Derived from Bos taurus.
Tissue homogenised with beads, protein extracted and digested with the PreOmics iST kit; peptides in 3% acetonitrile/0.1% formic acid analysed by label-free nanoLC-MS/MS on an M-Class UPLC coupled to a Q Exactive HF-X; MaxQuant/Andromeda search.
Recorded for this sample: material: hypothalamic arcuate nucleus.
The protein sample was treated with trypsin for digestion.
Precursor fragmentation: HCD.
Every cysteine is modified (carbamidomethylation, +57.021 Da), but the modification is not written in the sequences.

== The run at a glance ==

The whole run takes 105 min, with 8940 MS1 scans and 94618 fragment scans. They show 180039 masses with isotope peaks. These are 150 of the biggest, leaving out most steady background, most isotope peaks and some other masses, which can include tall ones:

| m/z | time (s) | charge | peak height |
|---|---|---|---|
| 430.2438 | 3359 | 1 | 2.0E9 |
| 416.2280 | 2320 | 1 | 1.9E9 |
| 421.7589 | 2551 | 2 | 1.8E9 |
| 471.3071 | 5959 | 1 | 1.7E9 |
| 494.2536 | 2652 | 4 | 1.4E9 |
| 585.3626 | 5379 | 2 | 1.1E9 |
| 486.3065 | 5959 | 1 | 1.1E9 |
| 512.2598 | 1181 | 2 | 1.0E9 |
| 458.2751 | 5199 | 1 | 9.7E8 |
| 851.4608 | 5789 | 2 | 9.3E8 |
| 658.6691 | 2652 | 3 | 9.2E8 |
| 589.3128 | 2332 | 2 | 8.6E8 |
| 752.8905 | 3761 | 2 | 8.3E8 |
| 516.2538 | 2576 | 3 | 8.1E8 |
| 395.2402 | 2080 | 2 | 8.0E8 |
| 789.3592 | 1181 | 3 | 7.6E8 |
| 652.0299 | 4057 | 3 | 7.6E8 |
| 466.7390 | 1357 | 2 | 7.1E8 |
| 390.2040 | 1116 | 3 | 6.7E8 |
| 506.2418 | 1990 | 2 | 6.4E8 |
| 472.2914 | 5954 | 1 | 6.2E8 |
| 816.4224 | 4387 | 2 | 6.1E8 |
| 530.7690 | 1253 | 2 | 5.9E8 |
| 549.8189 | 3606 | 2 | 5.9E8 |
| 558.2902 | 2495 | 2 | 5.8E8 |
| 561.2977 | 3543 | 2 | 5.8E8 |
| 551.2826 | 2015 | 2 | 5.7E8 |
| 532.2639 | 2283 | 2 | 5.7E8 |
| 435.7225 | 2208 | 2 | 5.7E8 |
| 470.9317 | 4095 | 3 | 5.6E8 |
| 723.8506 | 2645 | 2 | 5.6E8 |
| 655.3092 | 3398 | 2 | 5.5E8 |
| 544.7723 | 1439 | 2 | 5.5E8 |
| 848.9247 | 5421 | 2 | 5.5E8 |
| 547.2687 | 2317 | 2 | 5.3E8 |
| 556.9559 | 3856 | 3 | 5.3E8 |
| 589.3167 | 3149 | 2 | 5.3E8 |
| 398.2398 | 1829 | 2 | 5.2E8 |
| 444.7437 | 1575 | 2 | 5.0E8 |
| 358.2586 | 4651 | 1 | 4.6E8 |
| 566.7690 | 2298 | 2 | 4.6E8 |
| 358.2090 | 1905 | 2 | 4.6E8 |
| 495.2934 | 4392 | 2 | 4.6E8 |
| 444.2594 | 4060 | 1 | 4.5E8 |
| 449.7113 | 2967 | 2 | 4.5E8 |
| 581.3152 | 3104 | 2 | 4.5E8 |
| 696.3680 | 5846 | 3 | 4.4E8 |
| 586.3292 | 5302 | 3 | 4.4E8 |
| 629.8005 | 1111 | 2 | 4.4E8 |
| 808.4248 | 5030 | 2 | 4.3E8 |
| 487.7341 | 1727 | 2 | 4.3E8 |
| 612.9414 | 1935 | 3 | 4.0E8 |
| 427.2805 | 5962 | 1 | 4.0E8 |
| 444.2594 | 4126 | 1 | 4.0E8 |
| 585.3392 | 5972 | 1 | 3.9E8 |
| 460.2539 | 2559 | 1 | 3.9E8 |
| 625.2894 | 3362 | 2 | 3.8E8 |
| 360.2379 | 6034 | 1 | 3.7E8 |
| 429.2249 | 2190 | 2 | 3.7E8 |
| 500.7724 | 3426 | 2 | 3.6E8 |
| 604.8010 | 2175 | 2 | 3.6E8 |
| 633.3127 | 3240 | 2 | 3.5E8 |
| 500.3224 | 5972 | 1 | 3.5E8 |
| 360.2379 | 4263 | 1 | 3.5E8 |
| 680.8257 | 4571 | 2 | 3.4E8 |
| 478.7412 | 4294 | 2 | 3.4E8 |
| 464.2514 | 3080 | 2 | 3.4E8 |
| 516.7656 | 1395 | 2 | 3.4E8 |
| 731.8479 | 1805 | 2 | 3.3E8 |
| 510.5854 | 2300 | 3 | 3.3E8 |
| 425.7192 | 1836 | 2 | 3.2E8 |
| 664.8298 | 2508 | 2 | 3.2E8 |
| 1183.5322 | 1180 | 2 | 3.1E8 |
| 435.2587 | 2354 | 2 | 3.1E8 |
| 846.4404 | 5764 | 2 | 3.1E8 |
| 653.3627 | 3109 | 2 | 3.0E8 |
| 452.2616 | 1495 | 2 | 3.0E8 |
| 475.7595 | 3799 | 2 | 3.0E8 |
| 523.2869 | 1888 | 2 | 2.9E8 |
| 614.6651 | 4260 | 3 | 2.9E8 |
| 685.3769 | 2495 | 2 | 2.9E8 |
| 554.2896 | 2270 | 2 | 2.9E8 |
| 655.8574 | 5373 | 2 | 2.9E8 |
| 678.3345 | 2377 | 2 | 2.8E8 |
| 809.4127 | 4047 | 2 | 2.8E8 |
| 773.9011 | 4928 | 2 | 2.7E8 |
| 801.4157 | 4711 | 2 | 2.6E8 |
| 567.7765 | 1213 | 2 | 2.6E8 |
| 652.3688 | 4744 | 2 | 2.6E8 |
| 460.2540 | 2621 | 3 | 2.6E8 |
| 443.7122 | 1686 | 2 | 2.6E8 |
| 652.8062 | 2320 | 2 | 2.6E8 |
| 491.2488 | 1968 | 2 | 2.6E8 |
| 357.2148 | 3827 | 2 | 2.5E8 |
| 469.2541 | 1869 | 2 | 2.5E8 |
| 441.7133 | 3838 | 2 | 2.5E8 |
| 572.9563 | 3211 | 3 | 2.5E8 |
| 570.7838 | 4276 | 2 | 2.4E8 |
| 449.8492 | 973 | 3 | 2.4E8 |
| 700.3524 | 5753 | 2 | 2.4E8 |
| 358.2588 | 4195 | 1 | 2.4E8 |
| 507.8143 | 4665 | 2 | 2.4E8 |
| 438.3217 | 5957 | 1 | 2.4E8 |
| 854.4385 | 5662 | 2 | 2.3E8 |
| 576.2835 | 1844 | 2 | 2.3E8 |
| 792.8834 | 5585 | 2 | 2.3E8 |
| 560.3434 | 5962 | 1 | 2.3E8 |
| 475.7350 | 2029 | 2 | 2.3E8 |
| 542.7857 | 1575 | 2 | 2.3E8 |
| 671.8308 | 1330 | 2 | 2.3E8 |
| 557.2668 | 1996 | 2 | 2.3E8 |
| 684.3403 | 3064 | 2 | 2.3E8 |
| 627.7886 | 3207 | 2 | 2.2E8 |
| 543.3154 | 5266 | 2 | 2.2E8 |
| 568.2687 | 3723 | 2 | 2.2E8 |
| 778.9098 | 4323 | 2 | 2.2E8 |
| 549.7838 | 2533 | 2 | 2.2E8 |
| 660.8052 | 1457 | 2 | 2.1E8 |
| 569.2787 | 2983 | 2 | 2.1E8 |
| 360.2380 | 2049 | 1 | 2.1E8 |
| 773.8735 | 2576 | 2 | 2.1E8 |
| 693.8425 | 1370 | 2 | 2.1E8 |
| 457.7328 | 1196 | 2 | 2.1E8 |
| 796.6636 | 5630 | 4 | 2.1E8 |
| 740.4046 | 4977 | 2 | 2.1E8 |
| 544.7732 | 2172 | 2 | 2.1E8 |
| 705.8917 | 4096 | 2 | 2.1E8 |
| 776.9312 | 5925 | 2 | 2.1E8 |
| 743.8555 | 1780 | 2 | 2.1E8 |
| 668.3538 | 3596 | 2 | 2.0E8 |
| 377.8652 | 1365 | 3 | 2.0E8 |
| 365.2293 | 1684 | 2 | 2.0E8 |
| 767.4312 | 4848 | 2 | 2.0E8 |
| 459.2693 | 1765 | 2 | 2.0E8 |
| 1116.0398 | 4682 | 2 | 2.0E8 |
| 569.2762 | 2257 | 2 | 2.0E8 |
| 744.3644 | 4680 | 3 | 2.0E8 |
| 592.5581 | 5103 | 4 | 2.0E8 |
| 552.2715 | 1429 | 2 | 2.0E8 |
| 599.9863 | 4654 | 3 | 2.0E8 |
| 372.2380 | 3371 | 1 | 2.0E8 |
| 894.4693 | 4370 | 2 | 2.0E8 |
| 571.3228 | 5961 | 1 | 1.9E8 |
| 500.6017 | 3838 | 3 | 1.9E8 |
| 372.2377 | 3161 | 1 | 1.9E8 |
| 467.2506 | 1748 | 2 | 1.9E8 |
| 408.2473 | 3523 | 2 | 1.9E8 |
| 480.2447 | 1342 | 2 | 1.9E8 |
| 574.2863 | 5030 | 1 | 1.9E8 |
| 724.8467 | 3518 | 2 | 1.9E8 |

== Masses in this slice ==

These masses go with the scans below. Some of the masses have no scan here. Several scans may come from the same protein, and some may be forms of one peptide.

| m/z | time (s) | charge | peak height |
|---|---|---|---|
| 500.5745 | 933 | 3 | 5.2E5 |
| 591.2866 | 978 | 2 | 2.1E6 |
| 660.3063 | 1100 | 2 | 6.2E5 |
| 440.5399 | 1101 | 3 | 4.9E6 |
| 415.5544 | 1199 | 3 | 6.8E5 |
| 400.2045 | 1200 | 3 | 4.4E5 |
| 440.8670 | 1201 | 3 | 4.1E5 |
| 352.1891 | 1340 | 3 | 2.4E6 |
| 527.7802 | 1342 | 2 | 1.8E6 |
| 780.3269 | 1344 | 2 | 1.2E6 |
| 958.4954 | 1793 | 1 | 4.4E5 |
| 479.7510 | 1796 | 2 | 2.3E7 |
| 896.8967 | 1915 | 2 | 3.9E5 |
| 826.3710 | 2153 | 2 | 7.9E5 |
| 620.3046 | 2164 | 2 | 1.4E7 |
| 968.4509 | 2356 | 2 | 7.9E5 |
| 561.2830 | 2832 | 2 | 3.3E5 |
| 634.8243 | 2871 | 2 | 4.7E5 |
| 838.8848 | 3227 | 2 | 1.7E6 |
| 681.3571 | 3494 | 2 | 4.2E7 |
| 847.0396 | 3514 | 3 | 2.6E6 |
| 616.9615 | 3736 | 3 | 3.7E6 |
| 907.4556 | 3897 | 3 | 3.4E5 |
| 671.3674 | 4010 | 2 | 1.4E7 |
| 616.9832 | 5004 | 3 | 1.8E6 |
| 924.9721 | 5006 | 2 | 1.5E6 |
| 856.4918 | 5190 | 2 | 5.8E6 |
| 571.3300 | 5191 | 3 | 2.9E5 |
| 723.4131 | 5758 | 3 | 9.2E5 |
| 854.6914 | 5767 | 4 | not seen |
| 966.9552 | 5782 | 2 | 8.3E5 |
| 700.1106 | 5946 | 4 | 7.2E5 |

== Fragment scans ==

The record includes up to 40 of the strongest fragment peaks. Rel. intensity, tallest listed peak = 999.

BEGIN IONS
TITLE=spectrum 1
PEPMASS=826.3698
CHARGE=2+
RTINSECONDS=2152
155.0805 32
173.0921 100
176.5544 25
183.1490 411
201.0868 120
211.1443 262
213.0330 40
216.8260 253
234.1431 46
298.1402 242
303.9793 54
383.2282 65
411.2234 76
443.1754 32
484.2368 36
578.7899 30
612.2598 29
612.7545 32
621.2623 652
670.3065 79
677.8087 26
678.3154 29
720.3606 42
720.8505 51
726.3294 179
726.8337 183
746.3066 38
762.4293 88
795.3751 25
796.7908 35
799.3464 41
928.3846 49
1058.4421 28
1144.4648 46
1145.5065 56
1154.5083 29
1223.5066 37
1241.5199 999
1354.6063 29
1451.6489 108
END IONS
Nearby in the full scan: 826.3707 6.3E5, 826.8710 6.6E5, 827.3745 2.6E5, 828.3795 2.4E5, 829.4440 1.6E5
First choice: AEPLPSEEEGESYSK
Match confidence: 99%
Runners-up: none
Fragment matches: 173.09 (a2), 183.15 (int(PL-CO)), 201.09 (b2), 211.14 (int(PL)), 234.14 (y2), 298.14 (b3), 383.23 (a4), 411.22 (b4), 443.18 (int(PSEE)), 484.24 (y4), 612.26 (y11-H2O++), 612.75 (y11-NH3++), 621.26 (y11++), 670.31 (y6), 677.81 (y12++), 678.32 (y12++ 13C), 726.33 (y13++), 726.83 (y13++ 13C), 799.35 (y7), 928.38 (y8), 1144.46 (y10), 1223.51 (y11-H2O), 1241.52 (y11), 1354.61 (y12), 1451.65 (y13)

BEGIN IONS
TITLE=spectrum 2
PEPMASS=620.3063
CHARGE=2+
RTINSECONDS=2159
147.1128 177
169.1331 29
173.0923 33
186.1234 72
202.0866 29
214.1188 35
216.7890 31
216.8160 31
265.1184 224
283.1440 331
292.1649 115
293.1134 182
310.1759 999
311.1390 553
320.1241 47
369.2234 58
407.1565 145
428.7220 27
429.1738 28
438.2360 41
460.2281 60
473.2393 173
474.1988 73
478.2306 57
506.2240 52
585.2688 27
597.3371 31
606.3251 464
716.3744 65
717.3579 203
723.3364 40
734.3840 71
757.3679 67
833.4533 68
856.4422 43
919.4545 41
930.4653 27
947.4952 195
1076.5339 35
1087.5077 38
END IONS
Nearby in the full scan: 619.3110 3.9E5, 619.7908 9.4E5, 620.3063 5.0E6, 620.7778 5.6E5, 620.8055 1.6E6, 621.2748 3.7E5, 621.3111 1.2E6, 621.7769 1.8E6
First choice: YENVQPAGSFK
Match confidence: 99%
Runners-up: none
Fragment matches: 147.11 (y1), 265.12 (a2), 293.11 (b2), 407.16 (b3), 438.24 (y4), 478.23 (a4), 506.22 (b4), 606.33 (y6), 716.37 (y7-H2O), 717.36 (y7-NH3), 734.38 (y7), 833.45 (y8), 930.47 (y9-NH3), 947.50 (y9), 1076.53 (y10)

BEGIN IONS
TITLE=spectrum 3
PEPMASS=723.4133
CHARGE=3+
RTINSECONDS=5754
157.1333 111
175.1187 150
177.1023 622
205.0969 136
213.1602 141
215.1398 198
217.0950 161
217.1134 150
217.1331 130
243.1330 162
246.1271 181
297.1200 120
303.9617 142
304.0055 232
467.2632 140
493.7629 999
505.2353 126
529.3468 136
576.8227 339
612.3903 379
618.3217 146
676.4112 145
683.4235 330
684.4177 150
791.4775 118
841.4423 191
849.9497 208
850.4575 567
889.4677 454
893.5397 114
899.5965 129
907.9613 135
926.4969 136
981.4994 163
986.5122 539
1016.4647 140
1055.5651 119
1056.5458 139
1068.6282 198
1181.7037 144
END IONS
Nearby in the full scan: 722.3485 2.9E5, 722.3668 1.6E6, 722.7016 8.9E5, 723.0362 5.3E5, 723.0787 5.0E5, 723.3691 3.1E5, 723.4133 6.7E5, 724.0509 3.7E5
First choice: ELLQLTKLELPPDATSALSK selected as M+1
Match confidence: 60%
Runners-up: none
Fragment matches: 215.14 (a2), 243.13 (b2), 493.76 (y10++), 889.47 (y9), 986.51 (y10), 1068.63 (b9), 1181.70 (b10)

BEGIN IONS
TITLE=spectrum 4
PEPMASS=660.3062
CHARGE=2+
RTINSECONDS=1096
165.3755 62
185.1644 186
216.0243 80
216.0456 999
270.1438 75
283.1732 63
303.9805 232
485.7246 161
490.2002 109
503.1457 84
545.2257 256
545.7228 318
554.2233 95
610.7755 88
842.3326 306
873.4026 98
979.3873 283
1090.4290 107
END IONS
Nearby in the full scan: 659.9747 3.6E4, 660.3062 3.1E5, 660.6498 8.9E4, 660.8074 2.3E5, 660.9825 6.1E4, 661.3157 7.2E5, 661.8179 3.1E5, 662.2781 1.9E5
First choice: VLQHYQECDK
Match confidence: 90%
Runners-up: none
Fragment matches: 185.16 (a2), 490.20 (y7++), 545.23 (y8-H2O++), 545.72 (y8-NH3++), 554.22 (y8++), 610.78 (y9++), 842.33 (y6), 979.39 (y7), 1090.43 (y8-NH3)

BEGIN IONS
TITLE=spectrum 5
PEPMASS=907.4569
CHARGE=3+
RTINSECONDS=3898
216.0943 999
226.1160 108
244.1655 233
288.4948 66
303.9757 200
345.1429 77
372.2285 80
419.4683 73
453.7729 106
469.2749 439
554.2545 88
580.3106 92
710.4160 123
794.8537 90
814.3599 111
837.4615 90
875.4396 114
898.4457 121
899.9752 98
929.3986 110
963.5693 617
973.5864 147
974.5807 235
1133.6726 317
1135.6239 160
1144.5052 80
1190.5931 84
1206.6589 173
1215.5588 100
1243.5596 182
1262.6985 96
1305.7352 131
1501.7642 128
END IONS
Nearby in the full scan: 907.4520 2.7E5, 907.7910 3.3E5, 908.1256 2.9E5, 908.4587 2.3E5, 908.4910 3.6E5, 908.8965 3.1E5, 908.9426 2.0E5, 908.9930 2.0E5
First choice: AREDNDLDSQVSQEGLGPVLQPQPK
Match confidence: 99%
Runners-up: none
Fragment matches: 244.17 (y2), 345.14 (int(SQE)), 372.23 (y3), 453.77 (y8++), 469.27 (y4), 580.31 (y5-NH3), 710.42 (y6), 814.36 (b7), 929.40 (b8), 963.57 (y9), 1133.67 (y11), 1144.51 (b10), 1215.56 (a11), 1243.56 (b11), 1262.70 (y12)

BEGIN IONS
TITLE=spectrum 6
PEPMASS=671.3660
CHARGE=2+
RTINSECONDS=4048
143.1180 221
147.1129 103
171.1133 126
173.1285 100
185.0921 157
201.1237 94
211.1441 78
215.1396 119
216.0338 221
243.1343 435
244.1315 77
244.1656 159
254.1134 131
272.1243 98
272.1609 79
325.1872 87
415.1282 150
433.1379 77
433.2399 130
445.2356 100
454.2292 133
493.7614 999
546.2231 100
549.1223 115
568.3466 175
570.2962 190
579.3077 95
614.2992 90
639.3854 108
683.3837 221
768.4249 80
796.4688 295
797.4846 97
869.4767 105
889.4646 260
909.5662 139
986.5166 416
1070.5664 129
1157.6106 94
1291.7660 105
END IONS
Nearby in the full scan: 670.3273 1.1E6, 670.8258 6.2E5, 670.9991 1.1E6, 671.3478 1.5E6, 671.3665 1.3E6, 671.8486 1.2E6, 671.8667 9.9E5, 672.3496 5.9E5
First choice: LELPPDATSALSK
Match confidence: 90%
Runners-up: none
Fragment matches: 147.11 (y1), 215.14 (a2), 243.13 (b2), 272.16 (int(SAL)), 445.24 (y9++), 493.76 (y10++), 889.46 (y9), 986.52 (y10)

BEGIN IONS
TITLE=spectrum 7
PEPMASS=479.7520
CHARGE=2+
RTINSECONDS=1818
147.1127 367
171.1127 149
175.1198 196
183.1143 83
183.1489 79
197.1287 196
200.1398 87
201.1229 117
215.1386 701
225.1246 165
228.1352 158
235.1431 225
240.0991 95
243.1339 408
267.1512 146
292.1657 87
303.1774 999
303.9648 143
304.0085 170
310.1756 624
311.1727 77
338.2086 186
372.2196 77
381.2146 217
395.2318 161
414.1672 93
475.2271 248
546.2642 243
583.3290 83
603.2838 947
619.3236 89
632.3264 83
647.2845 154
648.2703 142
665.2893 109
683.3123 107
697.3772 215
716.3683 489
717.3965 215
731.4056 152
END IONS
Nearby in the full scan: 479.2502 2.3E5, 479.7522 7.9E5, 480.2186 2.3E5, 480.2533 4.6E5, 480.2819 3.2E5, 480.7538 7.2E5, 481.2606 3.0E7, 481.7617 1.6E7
First choice: ELLGAGDQR
Match confidence: 99%
Runners-up: none
Fragment matches: 171.11 (int(LG)), 175.12 (y1), 215.14 (a2), 225.12 (b2-H2O), 243.13 (b2), 303.18 (y2), 338.21 (b3-H2O), 395.23 (b4-H2O), 475.23 (y4), 546.26 (y5), 603.28 (y6), 716.37 (y7)

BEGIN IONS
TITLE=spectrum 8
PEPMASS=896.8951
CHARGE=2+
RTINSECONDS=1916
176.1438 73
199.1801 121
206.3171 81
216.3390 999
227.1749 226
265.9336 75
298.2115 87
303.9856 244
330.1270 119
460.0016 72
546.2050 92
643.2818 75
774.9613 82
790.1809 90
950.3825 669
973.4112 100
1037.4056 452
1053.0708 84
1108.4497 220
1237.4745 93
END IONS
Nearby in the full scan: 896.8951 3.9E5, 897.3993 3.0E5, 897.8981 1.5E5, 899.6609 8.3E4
First choice: ILAEEEASPQCQM(+15.99)DR
Match confidence: 90%
Runners-up: none
Fragment matches: 199.18 (a2), 227.17 (b2), 298.21 (b3), 330.13 (int(AEE)), 546.21 (y9-NH3++), 950.38 (y7), 973.41 (y8-CH4SO), 1037.41 (y8), 1108.45 (y9), 1237.47 (y10)

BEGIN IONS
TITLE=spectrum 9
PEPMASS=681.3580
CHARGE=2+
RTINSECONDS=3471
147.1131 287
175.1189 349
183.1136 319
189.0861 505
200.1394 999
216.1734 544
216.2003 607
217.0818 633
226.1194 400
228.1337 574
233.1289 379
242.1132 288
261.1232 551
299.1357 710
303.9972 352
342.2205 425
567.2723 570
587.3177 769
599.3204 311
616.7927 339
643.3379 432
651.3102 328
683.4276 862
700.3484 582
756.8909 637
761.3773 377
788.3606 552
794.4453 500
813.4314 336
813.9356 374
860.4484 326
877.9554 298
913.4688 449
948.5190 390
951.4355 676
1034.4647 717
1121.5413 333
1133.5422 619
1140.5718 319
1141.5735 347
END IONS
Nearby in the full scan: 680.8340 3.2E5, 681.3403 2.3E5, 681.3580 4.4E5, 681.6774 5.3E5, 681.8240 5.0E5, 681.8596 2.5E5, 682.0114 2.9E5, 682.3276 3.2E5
First choice: TSPQTLSNLCLK
Match confidence: 55%
Runners-up: none
Fragment matches: 147.11 (y1), 189.09 (b2), 587.32 (y10++), 948.52 (y8)

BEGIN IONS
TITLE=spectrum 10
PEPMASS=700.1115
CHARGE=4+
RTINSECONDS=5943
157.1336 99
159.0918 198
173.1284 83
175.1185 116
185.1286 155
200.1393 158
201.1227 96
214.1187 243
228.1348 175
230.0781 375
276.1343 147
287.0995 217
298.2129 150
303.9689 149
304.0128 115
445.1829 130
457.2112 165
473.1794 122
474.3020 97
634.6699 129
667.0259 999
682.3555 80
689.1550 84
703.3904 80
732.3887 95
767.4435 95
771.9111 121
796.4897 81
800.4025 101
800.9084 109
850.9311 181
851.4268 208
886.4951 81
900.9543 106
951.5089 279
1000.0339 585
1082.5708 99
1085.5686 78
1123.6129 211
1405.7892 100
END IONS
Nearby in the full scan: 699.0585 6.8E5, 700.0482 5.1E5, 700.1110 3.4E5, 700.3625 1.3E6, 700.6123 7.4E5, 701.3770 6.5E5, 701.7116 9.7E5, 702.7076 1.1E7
First choice: NDGWVNLPPFDHPLIWEGHVSLVR
Match confidence: 90%
Runners-up: none
Fragment matches: 159.09 (Imm-W), 173.13 (int(SL-CO)), 175.12 (y1), 200.14 (int(NL-CO)), 201.12 (int(SL)), 214.12 (int(VN)), 228.13 (int(NL)), 230.08 (b2), 287.10 (b3), 445.18 (a4), 473.18 (b4), 474.30 (y4), 634.67 (y16+++), 667.03 (y17+++), 703.39 (y12++), 767.44 (y7), 951.51 (y16++), 1000.03 (y17++), 1082.57 (y9), 1405.79 (y12)

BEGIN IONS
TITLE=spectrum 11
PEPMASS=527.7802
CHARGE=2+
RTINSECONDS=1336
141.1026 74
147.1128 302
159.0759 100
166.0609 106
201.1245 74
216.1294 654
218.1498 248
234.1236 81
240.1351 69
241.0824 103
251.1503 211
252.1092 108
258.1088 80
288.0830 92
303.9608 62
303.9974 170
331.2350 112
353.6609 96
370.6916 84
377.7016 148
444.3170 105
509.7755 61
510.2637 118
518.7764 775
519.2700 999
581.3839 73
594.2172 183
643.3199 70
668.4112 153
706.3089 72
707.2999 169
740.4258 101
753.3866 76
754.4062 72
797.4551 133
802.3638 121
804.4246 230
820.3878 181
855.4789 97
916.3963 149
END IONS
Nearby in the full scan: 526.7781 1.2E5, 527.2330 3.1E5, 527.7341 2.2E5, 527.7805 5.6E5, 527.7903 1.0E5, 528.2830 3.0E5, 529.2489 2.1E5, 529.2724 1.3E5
First choice: QEESHLLAK
Match confidence: 99%
Runners-up: none
Fragment matches: 147.11 (y1), 201.12 (y2-NH3), 218.15 (y2), 241.08 (b2-NH3), 251.15 (int(HL)), 258.11 (b2), 331.24 (y3), 353.66 (b6-H2O++), 444.32 (y4), 518.78 (prec-H2O++), 519.27 (prec-NH3++), 581.38 (y5), 594.22 (b5-NH3), 668.41 (y6), 706.31 (b6-H2O), 707.30 (b6-NH3), 797.46 (y7), 820.39 (b7-NH3)

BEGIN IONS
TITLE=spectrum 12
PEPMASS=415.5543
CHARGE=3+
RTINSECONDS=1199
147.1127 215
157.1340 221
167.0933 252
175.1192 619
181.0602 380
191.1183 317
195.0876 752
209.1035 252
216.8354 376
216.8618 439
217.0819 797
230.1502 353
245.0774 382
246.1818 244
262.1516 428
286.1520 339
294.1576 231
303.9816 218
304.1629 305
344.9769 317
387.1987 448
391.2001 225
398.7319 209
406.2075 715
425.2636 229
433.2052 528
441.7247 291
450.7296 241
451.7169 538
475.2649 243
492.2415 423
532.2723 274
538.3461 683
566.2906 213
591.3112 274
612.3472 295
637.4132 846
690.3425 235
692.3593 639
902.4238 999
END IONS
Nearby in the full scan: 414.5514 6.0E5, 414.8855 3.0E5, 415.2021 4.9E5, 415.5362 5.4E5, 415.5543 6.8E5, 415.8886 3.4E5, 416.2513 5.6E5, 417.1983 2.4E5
First choice: ITKPDGTVEER
Match confidence: 99%
Runners-up: none
Fragment matches: 175.12 (y1), 286.15 (y2-H2O), 304.16 (y2), 433.21 (y3), 451.72 (y8++), 532.27 (y4), 566.29 (y10++), 690.34 (y6), 902.42 (y8)
Probable co-eluting peptide: GHVLLHR/2 at m/z 416.25, with 195.09 (b2), 294.16 (b3), 425.26 (y3), 538.35 (y4), 637.41 (y5)

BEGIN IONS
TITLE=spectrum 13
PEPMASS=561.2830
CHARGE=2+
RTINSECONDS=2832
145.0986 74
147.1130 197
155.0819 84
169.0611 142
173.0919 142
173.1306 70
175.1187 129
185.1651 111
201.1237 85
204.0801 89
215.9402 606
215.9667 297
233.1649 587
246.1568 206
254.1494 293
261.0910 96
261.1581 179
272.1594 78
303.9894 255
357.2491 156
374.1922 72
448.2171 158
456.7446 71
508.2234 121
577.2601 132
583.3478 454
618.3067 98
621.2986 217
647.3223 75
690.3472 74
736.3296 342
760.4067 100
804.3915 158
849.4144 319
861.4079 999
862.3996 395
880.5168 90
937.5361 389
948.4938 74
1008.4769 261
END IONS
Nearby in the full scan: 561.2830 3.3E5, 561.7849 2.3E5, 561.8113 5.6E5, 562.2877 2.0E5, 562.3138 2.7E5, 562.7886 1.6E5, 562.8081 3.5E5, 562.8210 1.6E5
First choice: IFGGGLESDAR
Match confidence: 99%
Runners-up: none
Fragment matches: 175.12 (y1), 233.16 (a2), 246.16 (y2), 261.16 (b2), 374.19 (y7++), 448.22 (y4), 577.26 (y5), 690.35 (y6), 804.39 (y8), 861.41 (y9), 1008.48 (y10)
Probable co-eluting peptide: ATVLDLSCNK/2 at m/z 560.79, with 147.11 (y1), 173.09 (b2), 272.16 (b3), 508.22 (y4), 736.33 (y6), 849.41 (y7)

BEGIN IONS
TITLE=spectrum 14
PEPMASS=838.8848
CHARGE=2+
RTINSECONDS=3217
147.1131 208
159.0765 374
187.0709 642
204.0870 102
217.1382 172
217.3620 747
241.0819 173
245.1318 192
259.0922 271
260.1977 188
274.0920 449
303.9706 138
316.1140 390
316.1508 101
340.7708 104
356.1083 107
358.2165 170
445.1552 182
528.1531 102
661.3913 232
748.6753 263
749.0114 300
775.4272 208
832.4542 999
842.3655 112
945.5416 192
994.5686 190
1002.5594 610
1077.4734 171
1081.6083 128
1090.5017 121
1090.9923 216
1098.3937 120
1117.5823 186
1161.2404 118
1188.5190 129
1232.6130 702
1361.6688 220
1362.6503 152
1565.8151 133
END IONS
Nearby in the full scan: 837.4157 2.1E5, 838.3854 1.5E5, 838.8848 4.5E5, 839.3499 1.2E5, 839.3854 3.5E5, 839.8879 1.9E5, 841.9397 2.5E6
First choice: DAEEDDGLGNSSNLLK
Match confidence: 99%
Runners-up: none
Fragment matches: 147.11 (y1), 159.08 (a2), 187.07 (b2), 241.08 (int(EE-H2O)), 259.09 (int(EE)), 260.20 (y2), 316.11 (b3), 445.16 (b4), 661.39 (y6), 775.43 (y7), 832.45 (y8), 945.54 (y9), 1002.56 (y10), 1117.58 (y11), 1232.61 (y12), 1361.67 (y13)

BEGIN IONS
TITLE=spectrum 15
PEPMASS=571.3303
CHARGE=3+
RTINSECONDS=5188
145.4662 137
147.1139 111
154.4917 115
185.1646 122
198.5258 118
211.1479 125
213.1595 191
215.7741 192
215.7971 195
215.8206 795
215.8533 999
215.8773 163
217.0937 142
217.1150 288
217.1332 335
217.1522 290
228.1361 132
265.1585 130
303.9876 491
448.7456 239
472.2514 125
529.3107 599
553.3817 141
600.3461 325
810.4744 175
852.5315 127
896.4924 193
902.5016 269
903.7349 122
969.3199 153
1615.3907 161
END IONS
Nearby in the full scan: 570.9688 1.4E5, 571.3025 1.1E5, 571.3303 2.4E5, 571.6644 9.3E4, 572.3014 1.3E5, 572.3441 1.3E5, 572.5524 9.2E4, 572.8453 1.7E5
First choice: VLIQVGYEPLAPTVGR
Match confidence: 90%
Runners-up: none
Fragment matches: 185.16 (a2), 213.16 (b2), 265.16 (y5++), 529.31 (y5), 600.35 (y6), 810.47 (y8), 902.50 (b8)

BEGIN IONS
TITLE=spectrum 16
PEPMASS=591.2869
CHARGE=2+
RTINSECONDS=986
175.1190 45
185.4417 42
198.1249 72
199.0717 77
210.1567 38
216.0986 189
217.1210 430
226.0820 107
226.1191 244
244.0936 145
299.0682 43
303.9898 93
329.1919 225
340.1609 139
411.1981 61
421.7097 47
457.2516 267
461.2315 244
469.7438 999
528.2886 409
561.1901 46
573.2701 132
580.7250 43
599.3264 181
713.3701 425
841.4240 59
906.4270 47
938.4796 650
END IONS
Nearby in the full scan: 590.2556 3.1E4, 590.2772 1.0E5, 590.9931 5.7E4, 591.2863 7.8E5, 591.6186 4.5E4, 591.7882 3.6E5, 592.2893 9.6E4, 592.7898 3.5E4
First choice: NEPQNAAGAPGR
Match confidence: 99%
Runners-up: none
Fragment matches: 175.12 (y1), 198.12 (int(PQ-CO)), 216.10 (a2), 226.08 (b2-H2O), 226.12 (int(PQ)), 244.09 (b2), 329.19 (y3), 340.16 (int(PQN)), 411.20 (int(PQNA)), 457.25 (y5), 461.23 (y10-NH3++), 469.74 (y10++), 528.29 (y6), 599.33 (y7), 713.37 (y8), 841.42 (y9), 938.48 (y10)

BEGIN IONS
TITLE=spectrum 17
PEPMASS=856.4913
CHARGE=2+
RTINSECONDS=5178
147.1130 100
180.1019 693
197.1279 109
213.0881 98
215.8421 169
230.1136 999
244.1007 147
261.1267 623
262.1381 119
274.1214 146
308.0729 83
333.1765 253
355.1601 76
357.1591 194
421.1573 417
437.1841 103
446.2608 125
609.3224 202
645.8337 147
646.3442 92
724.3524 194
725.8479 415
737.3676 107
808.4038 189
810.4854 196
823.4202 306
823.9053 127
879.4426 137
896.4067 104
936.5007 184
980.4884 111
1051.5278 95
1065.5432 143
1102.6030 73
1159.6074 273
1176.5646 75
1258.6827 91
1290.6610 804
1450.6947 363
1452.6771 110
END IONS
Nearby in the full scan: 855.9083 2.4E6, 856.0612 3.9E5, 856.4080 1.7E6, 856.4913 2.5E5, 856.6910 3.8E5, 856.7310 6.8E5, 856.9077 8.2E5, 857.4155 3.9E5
First choice: VLIQVGYEPLAPTVGR
Match confidence: 90%
Runners-up: none
Fragment matches: 810.49 (y8), 1102.60 (y10), 1159.61 (y11), 1258.68 (y12)
Probable co-eluting peptide: LM(+15.99)CPQEIVDYIADK/2 at m/z 855.91, with 147.11 (y1), 261.13 (b2), 262.14 (y2), 333.18 (y3), 421.16 (b3), 446.26 (y4), 609.32 (y5), 724.35 (y6), 823.42 (y7), 936.50 (y8), 1065.54 (y9), 1290.66 (y11), 1450.69 (y12)

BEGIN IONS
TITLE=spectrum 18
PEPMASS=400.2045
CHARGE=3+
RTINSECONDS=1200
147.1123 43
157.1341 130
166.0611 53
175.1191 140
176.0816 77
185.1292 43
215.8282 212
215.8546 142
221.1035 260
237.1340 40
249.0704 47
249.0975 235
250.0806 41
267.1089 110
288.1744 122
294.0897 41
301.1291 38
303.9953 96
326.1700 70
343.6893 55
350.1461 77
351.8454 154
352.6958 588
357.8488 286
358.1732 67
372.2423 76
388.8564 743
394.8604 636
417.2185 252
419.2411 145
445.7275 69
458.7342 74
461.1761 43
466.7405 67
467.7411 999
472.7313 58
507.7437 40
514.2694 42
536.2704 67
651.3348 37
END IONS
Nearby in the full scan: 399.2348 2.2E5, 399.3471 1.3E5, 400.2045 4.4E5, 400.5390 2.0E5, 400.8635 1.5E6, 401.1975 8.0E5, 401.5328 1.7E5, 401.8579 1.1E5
First choice: AIEAVHNAAM(+15.99)R
Match confidence: 50%
Runners-up: none
Fragment matches: 157.13 (a2), 175.12 (y1), 185.13 (b2), 326.17 (y6-CH4SO++), 358.17 (y6++), 507.74 (y9++), 514.27 (y5-CH4SO), 651.33 (y6-CH4SO)

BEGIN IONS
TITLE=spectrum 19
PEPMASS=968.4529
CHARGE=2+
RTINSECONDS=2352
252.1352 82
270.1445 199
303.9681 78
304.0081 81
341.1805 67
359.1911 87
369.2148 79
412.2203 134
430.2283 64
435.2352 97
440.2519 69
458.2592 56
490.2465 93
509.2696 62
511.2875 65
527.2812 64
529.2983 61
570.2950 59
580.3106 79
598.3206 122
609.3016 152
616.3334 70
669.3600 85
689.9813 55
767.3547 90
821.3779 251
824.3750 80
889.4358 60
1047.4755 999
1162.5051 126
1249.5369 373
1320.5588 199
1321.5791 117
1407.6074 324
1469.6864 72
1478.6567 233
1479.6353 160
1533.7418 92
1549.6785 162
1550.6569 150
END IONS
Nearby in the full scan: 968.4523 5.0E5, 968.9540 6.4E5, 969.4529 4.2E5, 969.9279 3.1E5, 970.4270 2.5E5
First choice: VTSVAASASDPEPDSSPYR
Match confidence: 99%
Runners-up: none
Fragment matches: 270.14 (b3-H2O), 359.19 (int(TSVA)), 369.21 (b4-H2O), 435.24 (y3), 440.25 (b5-H2O), 458.26 (b5), 511.29 (b6-H2O), 529.30 (b6), 598.32 (b7-H2O), 609.30 (y5), 616.33 (b7), 669.36 (b8-H2O), 821.38 (y7), 889.44 (b10), 1047.48 (y9), 1162.51 (y10), 1249.54 (y11), 1320.56 (y12), 1407.61 (y13), 1478.66 (y14), 1549.68 (y15)

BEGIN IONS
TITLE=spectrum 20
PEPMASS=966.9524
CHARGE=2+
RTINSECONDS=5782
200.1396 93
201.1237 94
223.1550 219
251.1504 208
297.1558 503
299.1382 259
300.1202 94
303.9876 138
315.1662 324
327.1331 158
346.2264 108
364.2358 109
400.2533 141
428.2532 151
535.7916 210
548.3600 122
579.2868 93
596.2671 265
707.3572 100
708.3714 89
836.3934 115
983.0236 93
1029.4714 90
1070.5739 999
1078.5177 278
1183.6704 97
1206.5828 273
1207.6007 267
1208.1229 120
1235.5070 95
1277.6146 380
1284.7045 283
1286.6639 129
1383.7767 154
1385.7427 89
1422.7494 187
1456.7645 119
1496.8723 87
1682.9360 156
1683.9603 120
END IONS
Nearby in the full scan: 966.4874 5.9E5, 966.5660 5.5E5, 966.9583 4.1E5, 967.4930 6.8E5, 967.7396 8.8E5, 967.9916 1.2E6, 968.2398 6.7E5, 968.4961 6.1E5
First choice: YYESLAQLEEQFEAGR
Match confidence: 90%
Runners-up: none
Fragment matches: 299.14 (a2), 327.13 (b2), 579.29 (y5), 707.36 (y6), 836.39 (y7), 1078.52 (y9), 1206.58 (y10), 1277.61 (y11)

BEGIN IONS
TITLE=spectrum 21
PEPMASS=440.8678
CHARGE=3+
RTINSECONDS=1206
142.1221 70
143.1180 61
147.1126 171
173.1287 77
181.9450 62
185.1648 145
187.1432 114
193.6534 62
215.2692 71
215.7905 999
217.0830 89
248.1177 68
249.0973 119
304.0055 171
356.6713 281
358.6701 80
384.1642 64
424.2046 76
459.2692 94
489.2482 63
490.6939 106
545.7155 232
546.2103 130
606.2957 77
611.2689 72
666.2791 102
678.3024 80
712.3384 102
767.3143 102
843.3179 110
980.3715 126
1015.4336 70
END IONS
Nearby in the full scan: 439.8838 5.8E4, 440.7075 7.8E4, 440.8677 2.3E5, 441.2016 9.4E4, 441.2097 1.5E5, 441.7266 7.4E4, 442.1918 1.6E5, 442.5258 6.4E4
Compared with scan 4, the neutral mass is about 0.98 Da heavier. Moved by the same mass, divided by the ion's charge: scan 4's y6 to 843.32, y7 to 980.37, y7++ to 490.69, y9++ to 611.27.
First choice: VLQHYQ(+0.98)ECDK
Match confidence: 70%
Runners-up: none
Fragment matches: 147.11 (y1), 185.16 (a2), 490.69 (y7++), 545.72 (y8-H2O++), 546.21 (y8-NH3++), 611.27 (y9++), 843.32 (y6), 980.37 (y7)

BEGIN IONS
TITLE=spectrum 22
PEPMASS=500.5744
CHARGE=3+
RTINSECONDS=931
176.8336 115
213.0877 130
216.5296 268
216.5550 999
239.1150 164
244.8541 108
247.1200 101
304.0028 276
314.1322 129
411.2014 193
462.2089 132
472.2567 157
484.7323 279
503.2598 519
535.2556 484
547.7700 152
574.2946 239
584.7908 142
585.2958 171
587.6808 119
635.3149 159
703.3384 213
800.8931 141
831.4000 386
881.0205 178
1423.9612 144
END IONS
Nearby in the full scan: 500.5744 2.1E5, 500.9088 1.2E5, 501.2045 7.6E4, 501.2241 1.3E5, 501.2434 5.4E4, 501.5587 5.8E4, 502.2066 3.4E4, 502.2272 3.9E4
First choice: ETTVTHQEAGSSPR
Match confidence: 99%
Runners-up: none
Fragment matches: 213.09 (b2-H2O), 239.12 (int(TH)), 314.13 (b3-H2O), 484.73 (y9++), 503.26 (y5), 535.26 (y10++), 574.29 (y6), 584.79 (y11++), 585.30 (y11++ 13C), 635.31 (y12++), 703.34 (y7), 831.40 (y8)

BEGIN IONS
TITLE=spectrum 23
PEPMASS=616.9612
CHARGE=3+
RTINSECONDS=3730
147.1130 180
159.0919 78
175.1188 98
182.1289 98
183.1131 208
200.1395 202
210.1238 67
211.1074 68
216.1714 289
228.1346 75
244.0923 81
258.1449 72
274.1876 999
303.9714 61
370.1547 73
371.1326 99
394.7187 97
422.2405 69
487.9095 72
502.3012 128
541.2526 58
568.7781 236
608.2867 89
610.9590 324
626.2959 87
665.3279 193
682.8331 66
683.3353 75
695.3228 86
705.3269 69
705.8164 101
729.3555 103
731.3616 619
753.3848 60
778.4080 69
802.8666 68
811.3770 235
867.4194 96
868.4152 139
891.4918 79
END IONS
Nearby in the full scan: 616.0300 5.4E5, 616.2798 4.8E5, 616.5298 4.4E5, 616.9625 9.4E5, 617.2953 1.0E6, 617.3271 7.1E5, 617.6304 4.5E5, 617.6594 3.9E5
First choice: QVCPLDNREWEFQK
Match confidence: 99%
Runners-up: none
Fragment matches: 147.11 (y1), 159.09 (Imm-W), 200.14 (a2), 210.12 (b2-H2O), 211.11 (b2-NH3), 228.13 (b2), 258.14 (y2-NH3), 370.15 (b3-H2O), 422.24 (y3), 487.91 (y11+++), 541.25 (y12+++), 568.78 (y8++), 610.96 (prec-H2O+++), 626.30 (y9++), 682.83 (y10++), 683.34 (y10++ 13C), 695.32 (b6-H2O), 705.82 (b11-NH3++), 731.36 (y11++), 802.87 (y12-NH3++), 811.38 (y12++)

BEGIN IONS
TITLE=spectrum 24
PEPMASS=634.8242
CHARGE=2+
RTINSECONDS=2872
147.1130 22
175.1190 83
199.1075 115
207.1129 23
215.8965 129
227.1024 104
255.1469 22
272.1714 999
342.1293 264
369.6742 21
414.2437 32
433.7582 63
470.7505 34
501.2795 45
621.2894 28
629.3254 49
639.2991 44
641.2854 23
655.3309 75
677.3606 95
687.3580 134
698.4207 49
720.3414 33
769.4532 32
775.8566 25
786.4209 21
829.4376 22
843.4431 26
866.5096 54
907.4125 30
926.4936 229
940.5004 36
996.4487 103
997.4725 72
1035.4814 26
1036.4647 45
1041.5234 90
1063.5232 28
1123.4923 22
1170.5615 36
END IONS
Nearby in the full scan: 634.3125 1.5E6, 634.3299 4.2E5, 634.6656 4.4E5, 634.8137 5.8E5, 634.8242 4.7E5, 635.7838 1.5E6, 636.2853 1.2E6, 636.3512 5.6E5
First choice: AAEGPGVWSPAAR
Match confidence: 90%
Runners-up: none
Fragment matches: 175.12 (y1), 414.24 (y4), 470.75 (y9++), 501.28 (y5), 687.36 (y6), 786.42 (y7), 843.44 (y8), 940.50 (y9)

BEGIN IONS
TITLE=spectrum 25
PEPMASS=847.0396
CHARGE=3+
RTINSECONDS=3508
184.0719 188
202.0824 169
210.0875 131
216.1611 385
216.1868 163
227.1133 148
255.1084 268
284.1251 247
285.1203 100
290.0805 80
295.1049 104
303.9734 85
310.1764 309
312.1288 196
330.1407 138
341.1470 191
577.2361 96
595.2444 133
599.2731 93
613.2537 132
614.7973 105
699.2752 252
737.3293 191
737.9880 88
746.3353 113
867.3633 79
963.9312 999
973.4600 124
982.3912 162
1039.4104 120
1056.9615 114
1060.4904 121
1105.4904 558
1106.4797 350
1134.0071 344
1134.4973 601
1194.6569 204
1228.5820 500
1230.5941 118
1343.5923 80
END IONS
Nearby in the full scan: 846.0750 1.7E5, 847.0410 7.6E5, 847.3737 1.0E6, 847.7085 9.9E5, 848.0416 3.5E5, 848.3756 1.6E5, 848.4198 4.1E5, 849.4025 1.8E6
First choice: GGSAGPGEPEYGHDPASGGIFSSDYK
Match confidence: 90%
Runners-up: none
Fragment matches: 184.07 (b3-H2O), 202.08 (b3), 255.11 (b4-H2O), 284.13 (int(PGE)), 310.18 (y2), 312.13 (b5-H2O), 330.14 (b5), 341.15 (int(GPGE)), 595.24 (b8-H2O), 599.27 (y5), 613.25 (b8), 614.80 (y12++), 699.28 (int(PEYGHD)), 746.34 (y6), 963.93 (y18++), 973.46 (y9), 1056.96 (y20++), 1060.49 (y10), 1105.49 (y21++), 1106.48 (b24-H2O++), 1134.01 (y22++), 1228.58 (y12)

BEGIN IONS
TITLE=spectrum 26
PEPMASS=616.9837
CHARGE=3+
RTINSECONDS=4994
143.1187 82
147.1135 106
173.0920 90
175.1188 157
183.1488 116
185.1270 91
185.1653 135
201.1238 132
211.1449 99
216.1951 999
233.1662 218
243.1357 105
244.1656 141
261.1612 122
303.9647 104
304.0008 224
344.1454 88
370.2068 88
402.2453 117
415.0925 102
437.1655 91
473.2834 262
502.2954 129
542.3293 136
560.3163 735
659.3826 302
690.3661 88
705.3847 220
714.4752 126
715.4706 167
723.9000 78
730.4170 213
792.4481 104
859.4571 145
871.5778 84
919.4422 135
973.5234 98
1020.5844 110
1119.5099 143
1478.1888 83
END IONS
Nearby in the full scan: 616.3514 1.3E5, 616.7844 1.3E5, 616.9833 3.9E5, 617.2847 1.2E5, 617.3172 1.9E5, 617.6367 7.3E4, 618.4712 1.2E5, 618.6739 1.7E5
First choice: IFSEVVEDAEAVSAVQR
Match confidence: 99%
Runners-up: none
Fragment matches: 175.12 (y1), 233.17 (a2), 261.16 (b2), 344.15 (int(VED)), 402.25 (y3), 473.28 (y4), 560.32 (y5), 659.38 (y6), 730.42 (y7), 859.46 (y8), 919.44 (b8), 1119.51 (b10)

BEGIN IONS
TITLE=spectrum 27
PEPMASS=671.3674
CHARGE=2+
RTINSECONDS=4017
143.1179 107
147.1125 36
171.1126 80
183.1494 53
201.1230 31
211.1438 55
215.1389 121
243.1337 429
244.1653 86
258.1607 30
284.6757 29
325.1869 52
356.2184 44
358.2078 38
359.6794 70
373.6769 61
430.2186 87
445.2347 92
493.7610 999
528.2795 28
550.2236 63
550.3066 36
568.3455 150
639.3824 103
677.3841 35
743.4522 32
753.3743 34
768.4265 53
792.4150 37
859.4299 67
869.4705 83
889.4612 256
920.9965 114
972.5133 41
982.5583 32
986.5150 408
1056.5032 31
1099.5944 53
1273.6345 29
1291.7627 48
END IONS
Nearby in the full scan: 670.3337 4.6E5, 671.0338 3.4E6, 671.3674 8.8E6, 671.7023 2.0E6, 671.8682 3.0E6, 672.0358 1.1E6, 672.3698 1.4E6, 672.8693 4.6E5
Same precursor as scan 6. The peaks in common include that scan's b2, y1, y9, y9++, y10 and y10++.
First choice: LELPPDATSALSK
Match confidence: 99%
Runners-up: none
Fragment matches: 147.11 (y1), 183.15 (int(LP-CO)), 201.12 (int(LS)), 211.14 (int(LP)), 215.14 (a2), 243.13 (b2), 356.22 (b3), 445.23 (y9++), 493.76 (y10++), 550.31 (y11++), 677.38 (y7), 792.42 (y8), 889.46 (y9), 986.52 (y10), 1099.59 (y11)

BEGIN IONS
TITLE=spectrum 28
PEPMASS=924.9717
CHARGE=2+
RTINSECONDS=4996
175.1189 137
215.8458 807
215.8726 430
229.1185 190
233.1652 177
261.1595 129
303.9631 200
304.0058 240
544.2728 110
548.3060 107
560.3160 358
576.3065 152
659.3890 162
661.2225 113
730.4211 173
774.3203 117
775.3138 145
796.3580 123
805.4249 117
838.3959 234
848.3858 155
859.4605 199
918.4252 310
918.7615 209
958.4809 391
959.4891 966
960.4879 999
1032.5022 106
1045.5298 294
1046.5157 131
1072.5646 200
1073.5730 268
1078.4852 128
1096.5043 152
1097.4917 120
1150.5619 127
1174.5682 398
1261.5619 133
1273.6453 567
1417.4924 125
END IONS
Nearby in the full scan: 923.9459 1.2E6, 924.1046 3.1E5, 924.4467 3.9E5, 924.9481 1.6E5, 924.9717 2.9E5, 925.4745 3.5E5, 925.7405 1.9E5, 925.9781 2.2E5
Same neutral mass as scan 26, in a different charge state and at about the same time. The peaks in common include scan 26's b2, y1, y5, y6, y7 and y8.
First choice: IFSEVVEDAEAVSAVQR
Match confidence: 99%
Runners-up: none
Fragment matches: 175.12 (y1), 233.17 (a2), 261.16 (b2), 548.31 (a5), 560.32 (y5), 576.31 (b5), 659.39 (y6), 730.42 (y7), 859.46 (y8), 1045.53 (y10), 1174.57 (y11), 1273.65 (y12)

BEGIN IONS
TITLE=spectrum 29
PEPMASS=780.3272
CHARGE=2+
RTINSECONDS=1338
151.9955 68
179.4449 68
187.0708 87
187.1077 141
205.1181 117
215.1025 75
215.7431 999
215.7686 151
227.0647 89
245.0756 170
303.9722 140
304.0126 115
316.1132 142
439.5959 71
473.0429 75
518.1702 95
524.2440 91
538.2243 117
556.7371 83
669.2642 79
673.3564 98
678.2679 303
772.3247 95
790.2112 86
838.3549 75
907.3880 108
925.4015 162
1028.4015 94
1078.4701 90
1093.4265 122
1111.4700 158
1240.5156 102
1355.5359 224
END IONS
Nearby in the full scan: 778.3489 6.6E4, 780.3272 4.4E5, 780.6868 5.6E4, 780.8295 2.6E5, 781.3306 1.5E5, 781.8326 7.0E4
First choice: EGSLHQEGSDAEDVS
Match confidence: 99%
Runners-up: none
Fragment matches: 187.07 (b2), 187.11 (y2-H2O), 205.12 (y2), 316.11 (int(DAE)), 524.24 (b5), 669.26 (b13-H2O++), 678.27 (b13++), 838.35 (b8), 907.39 (b9-H2O), 925.40 (b9), 1111.47 (b11), 1240.52 (b12), 1355.54 (b13)

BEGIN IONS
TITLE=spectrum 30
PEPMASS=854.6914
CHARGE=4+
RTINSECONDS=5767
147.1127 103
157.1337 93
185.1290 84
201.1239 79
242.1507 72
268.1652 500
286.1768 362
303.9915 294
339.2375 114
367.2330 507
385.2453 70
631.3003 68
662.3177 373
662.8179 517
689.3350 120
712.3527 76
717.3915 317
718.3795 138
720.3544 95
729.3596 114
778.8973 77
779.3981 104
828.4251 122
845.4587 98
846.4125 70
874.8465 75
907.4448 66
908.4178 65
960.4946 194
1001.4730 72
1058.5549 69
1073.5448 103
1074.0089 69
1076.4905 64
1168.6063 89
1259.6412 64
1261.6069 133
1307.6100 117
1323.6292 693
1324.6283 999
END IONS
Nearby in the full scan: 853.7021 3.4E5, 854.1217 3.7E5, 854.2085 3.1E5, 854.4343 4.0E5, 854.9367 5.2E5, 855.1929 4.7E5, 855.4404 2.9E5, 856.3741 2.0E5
First choice: LQAEGHLCPSPAPVVVIVCGGNSIDSGELQALK
Match confidence: 90%
Runners-up: none
Fragment matches: 147.11 (y1), 242.15 (b2), 631.30 (b12++), 720.35 (b14-H2O++), 729.36 (b14++), 778.90 (b15++), 779.40 (b15++ 13C), 828.43 (b16++), 845.46 (y8), 960.49 (y9), 1076.49 (b10-NH3), 1261.61 (b12)

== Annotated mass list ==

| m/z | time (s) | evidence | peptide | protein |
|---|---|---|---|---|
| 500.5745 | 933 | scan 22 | ETTVTHQEAGSSPR | HAX1 |
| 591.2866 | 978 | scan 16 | NEPQNAAGAPGR | RAB5C |
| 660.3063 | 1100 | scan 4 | VLQHYQECDK | MTCH2 |
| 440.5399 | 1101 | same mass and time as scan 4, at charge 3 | VLQHYQECDK | MTCH2 |
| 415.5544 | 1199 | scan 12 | ITKPDGTVEER | HAX1 |
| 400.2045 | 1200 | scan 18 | AIEAVHNAAM(+15.99)R (only a guess) | NCKIPSD, if the peptide is right |
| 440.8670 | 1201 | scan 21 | VLQHYQ(+0.98)ECDK (uncertain) | MTCH2, if the peptide is right |
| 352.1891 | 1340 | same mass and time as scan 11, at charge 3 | QEESHLLAK | PENK |
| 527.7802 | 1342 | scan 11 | QEESHLLAK | PENK |
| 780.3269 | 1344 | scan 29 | EGSLHQEGSDAEDVS | PENK |
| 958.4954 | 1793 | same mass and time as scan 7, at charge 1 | ELLGAGDQR | PENK |
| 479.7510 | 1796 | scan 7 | ELLGAGDQR | PENK |
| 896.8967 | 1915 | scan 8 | ILAEEEASPQCQM(+15.99)DR | NCKIPSD |
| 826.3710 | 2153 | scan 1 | AEPLPSEEEGESYSK | PENK |
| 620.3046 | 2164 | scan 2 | YENVQPAGSFK | SDSL |
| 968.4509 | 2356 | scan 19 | VTSVAASASDPEPDSSPYR | TMED8 |
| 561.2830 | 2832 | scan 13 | IFGGGLESDAR | HAX1 |
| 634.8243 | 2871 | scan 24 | AAEGPGVWSPAAR | TMED8 |
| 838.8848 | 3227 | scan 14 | DAEEDDGLGNSSNLLK | PENK |
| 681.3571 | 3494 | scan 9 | TSPQTLSNLCLK (uncertain) | AGO3, if the peptide is right |
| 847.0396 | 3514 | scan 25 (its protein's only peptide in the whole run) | GGSAGPGEPEYGHDPASGGIFSSDYK | AP3B2 (rests on one peptide) |
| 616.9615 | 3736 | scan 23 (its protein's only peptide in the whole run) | QVCPLDNREWEFQK | RBX1 (rests on one peptide) |
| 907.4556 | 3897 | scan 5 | AREDNDLDSQVSQEGLGPVLQPQPK | HAX1 |
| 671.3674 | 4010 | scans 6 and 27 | LELPPDATSALSK | PENK |
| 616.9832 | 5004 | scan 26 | IFSEVVEDAEAVSAVQR | SDSL |
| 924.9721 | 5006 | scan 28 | IFSEVVEDAEAVSAVQR | SDSL |
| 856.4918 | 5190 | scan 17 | VLIQVGYEPLAPTVGR | MTCH2 |
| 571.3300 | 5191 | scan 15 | VLIQVGYEPLAPTVGR | MTCH2 |
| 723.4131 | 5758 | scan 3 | ELLQLTKLELPPDATSALSK selected as M+1 (uncertain) | PENK, if the peptide is right |
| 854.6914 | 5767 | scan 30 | LQAEGHLCPSPAPVVVIVCGGNSIDSGELQALK | SDSL |
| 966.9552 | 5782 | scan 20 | YYESLAQLEEQFEAGR | AOC3 |
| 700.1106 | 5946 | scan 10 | NDGWVNLPPFDHPLIWEGHVSLVR | SDSL |

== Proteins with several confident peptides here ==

- Scans 1, 6, 7, 11, 14, 27 and 29: 6 peptides of Proenkephalin-A (PENK, P01211). These scans cover residues 74-95, 140-179 and 234-248 of its 263 residues. Scan 3 may belong here too.
- Scans 2, 10, 26, 28 and 30: 4 peptides of L-serine deaminase (SDSL, A5PKH5). These scans cover residues 38-48, 133-156, 247-263 and 291-323 of its 329 residues.
- Scans 4, 15 and 17: 2 peptides of Mitochondrial carrier homolog 2 (MTCH2, Q9N285). These scans cover residues 26-41 and 91-100 of its 303 residues. Scan 21 may belong here too.
- Scans 5, 12, 13 and 22: 4 peptides of HCLS1 associated protein X-1 (HAX1, F1MC83). These scans cover residues 150-160, 191-215, 226-236 and 247-260 of its 289 residues.
- Scans 19 and 24: 2 peptides of Transmembrane p24 trafficking protein family member 8 (TMED8, E1BNI6). These scans cover residues 6-18 and 49-67 of its 331 residues.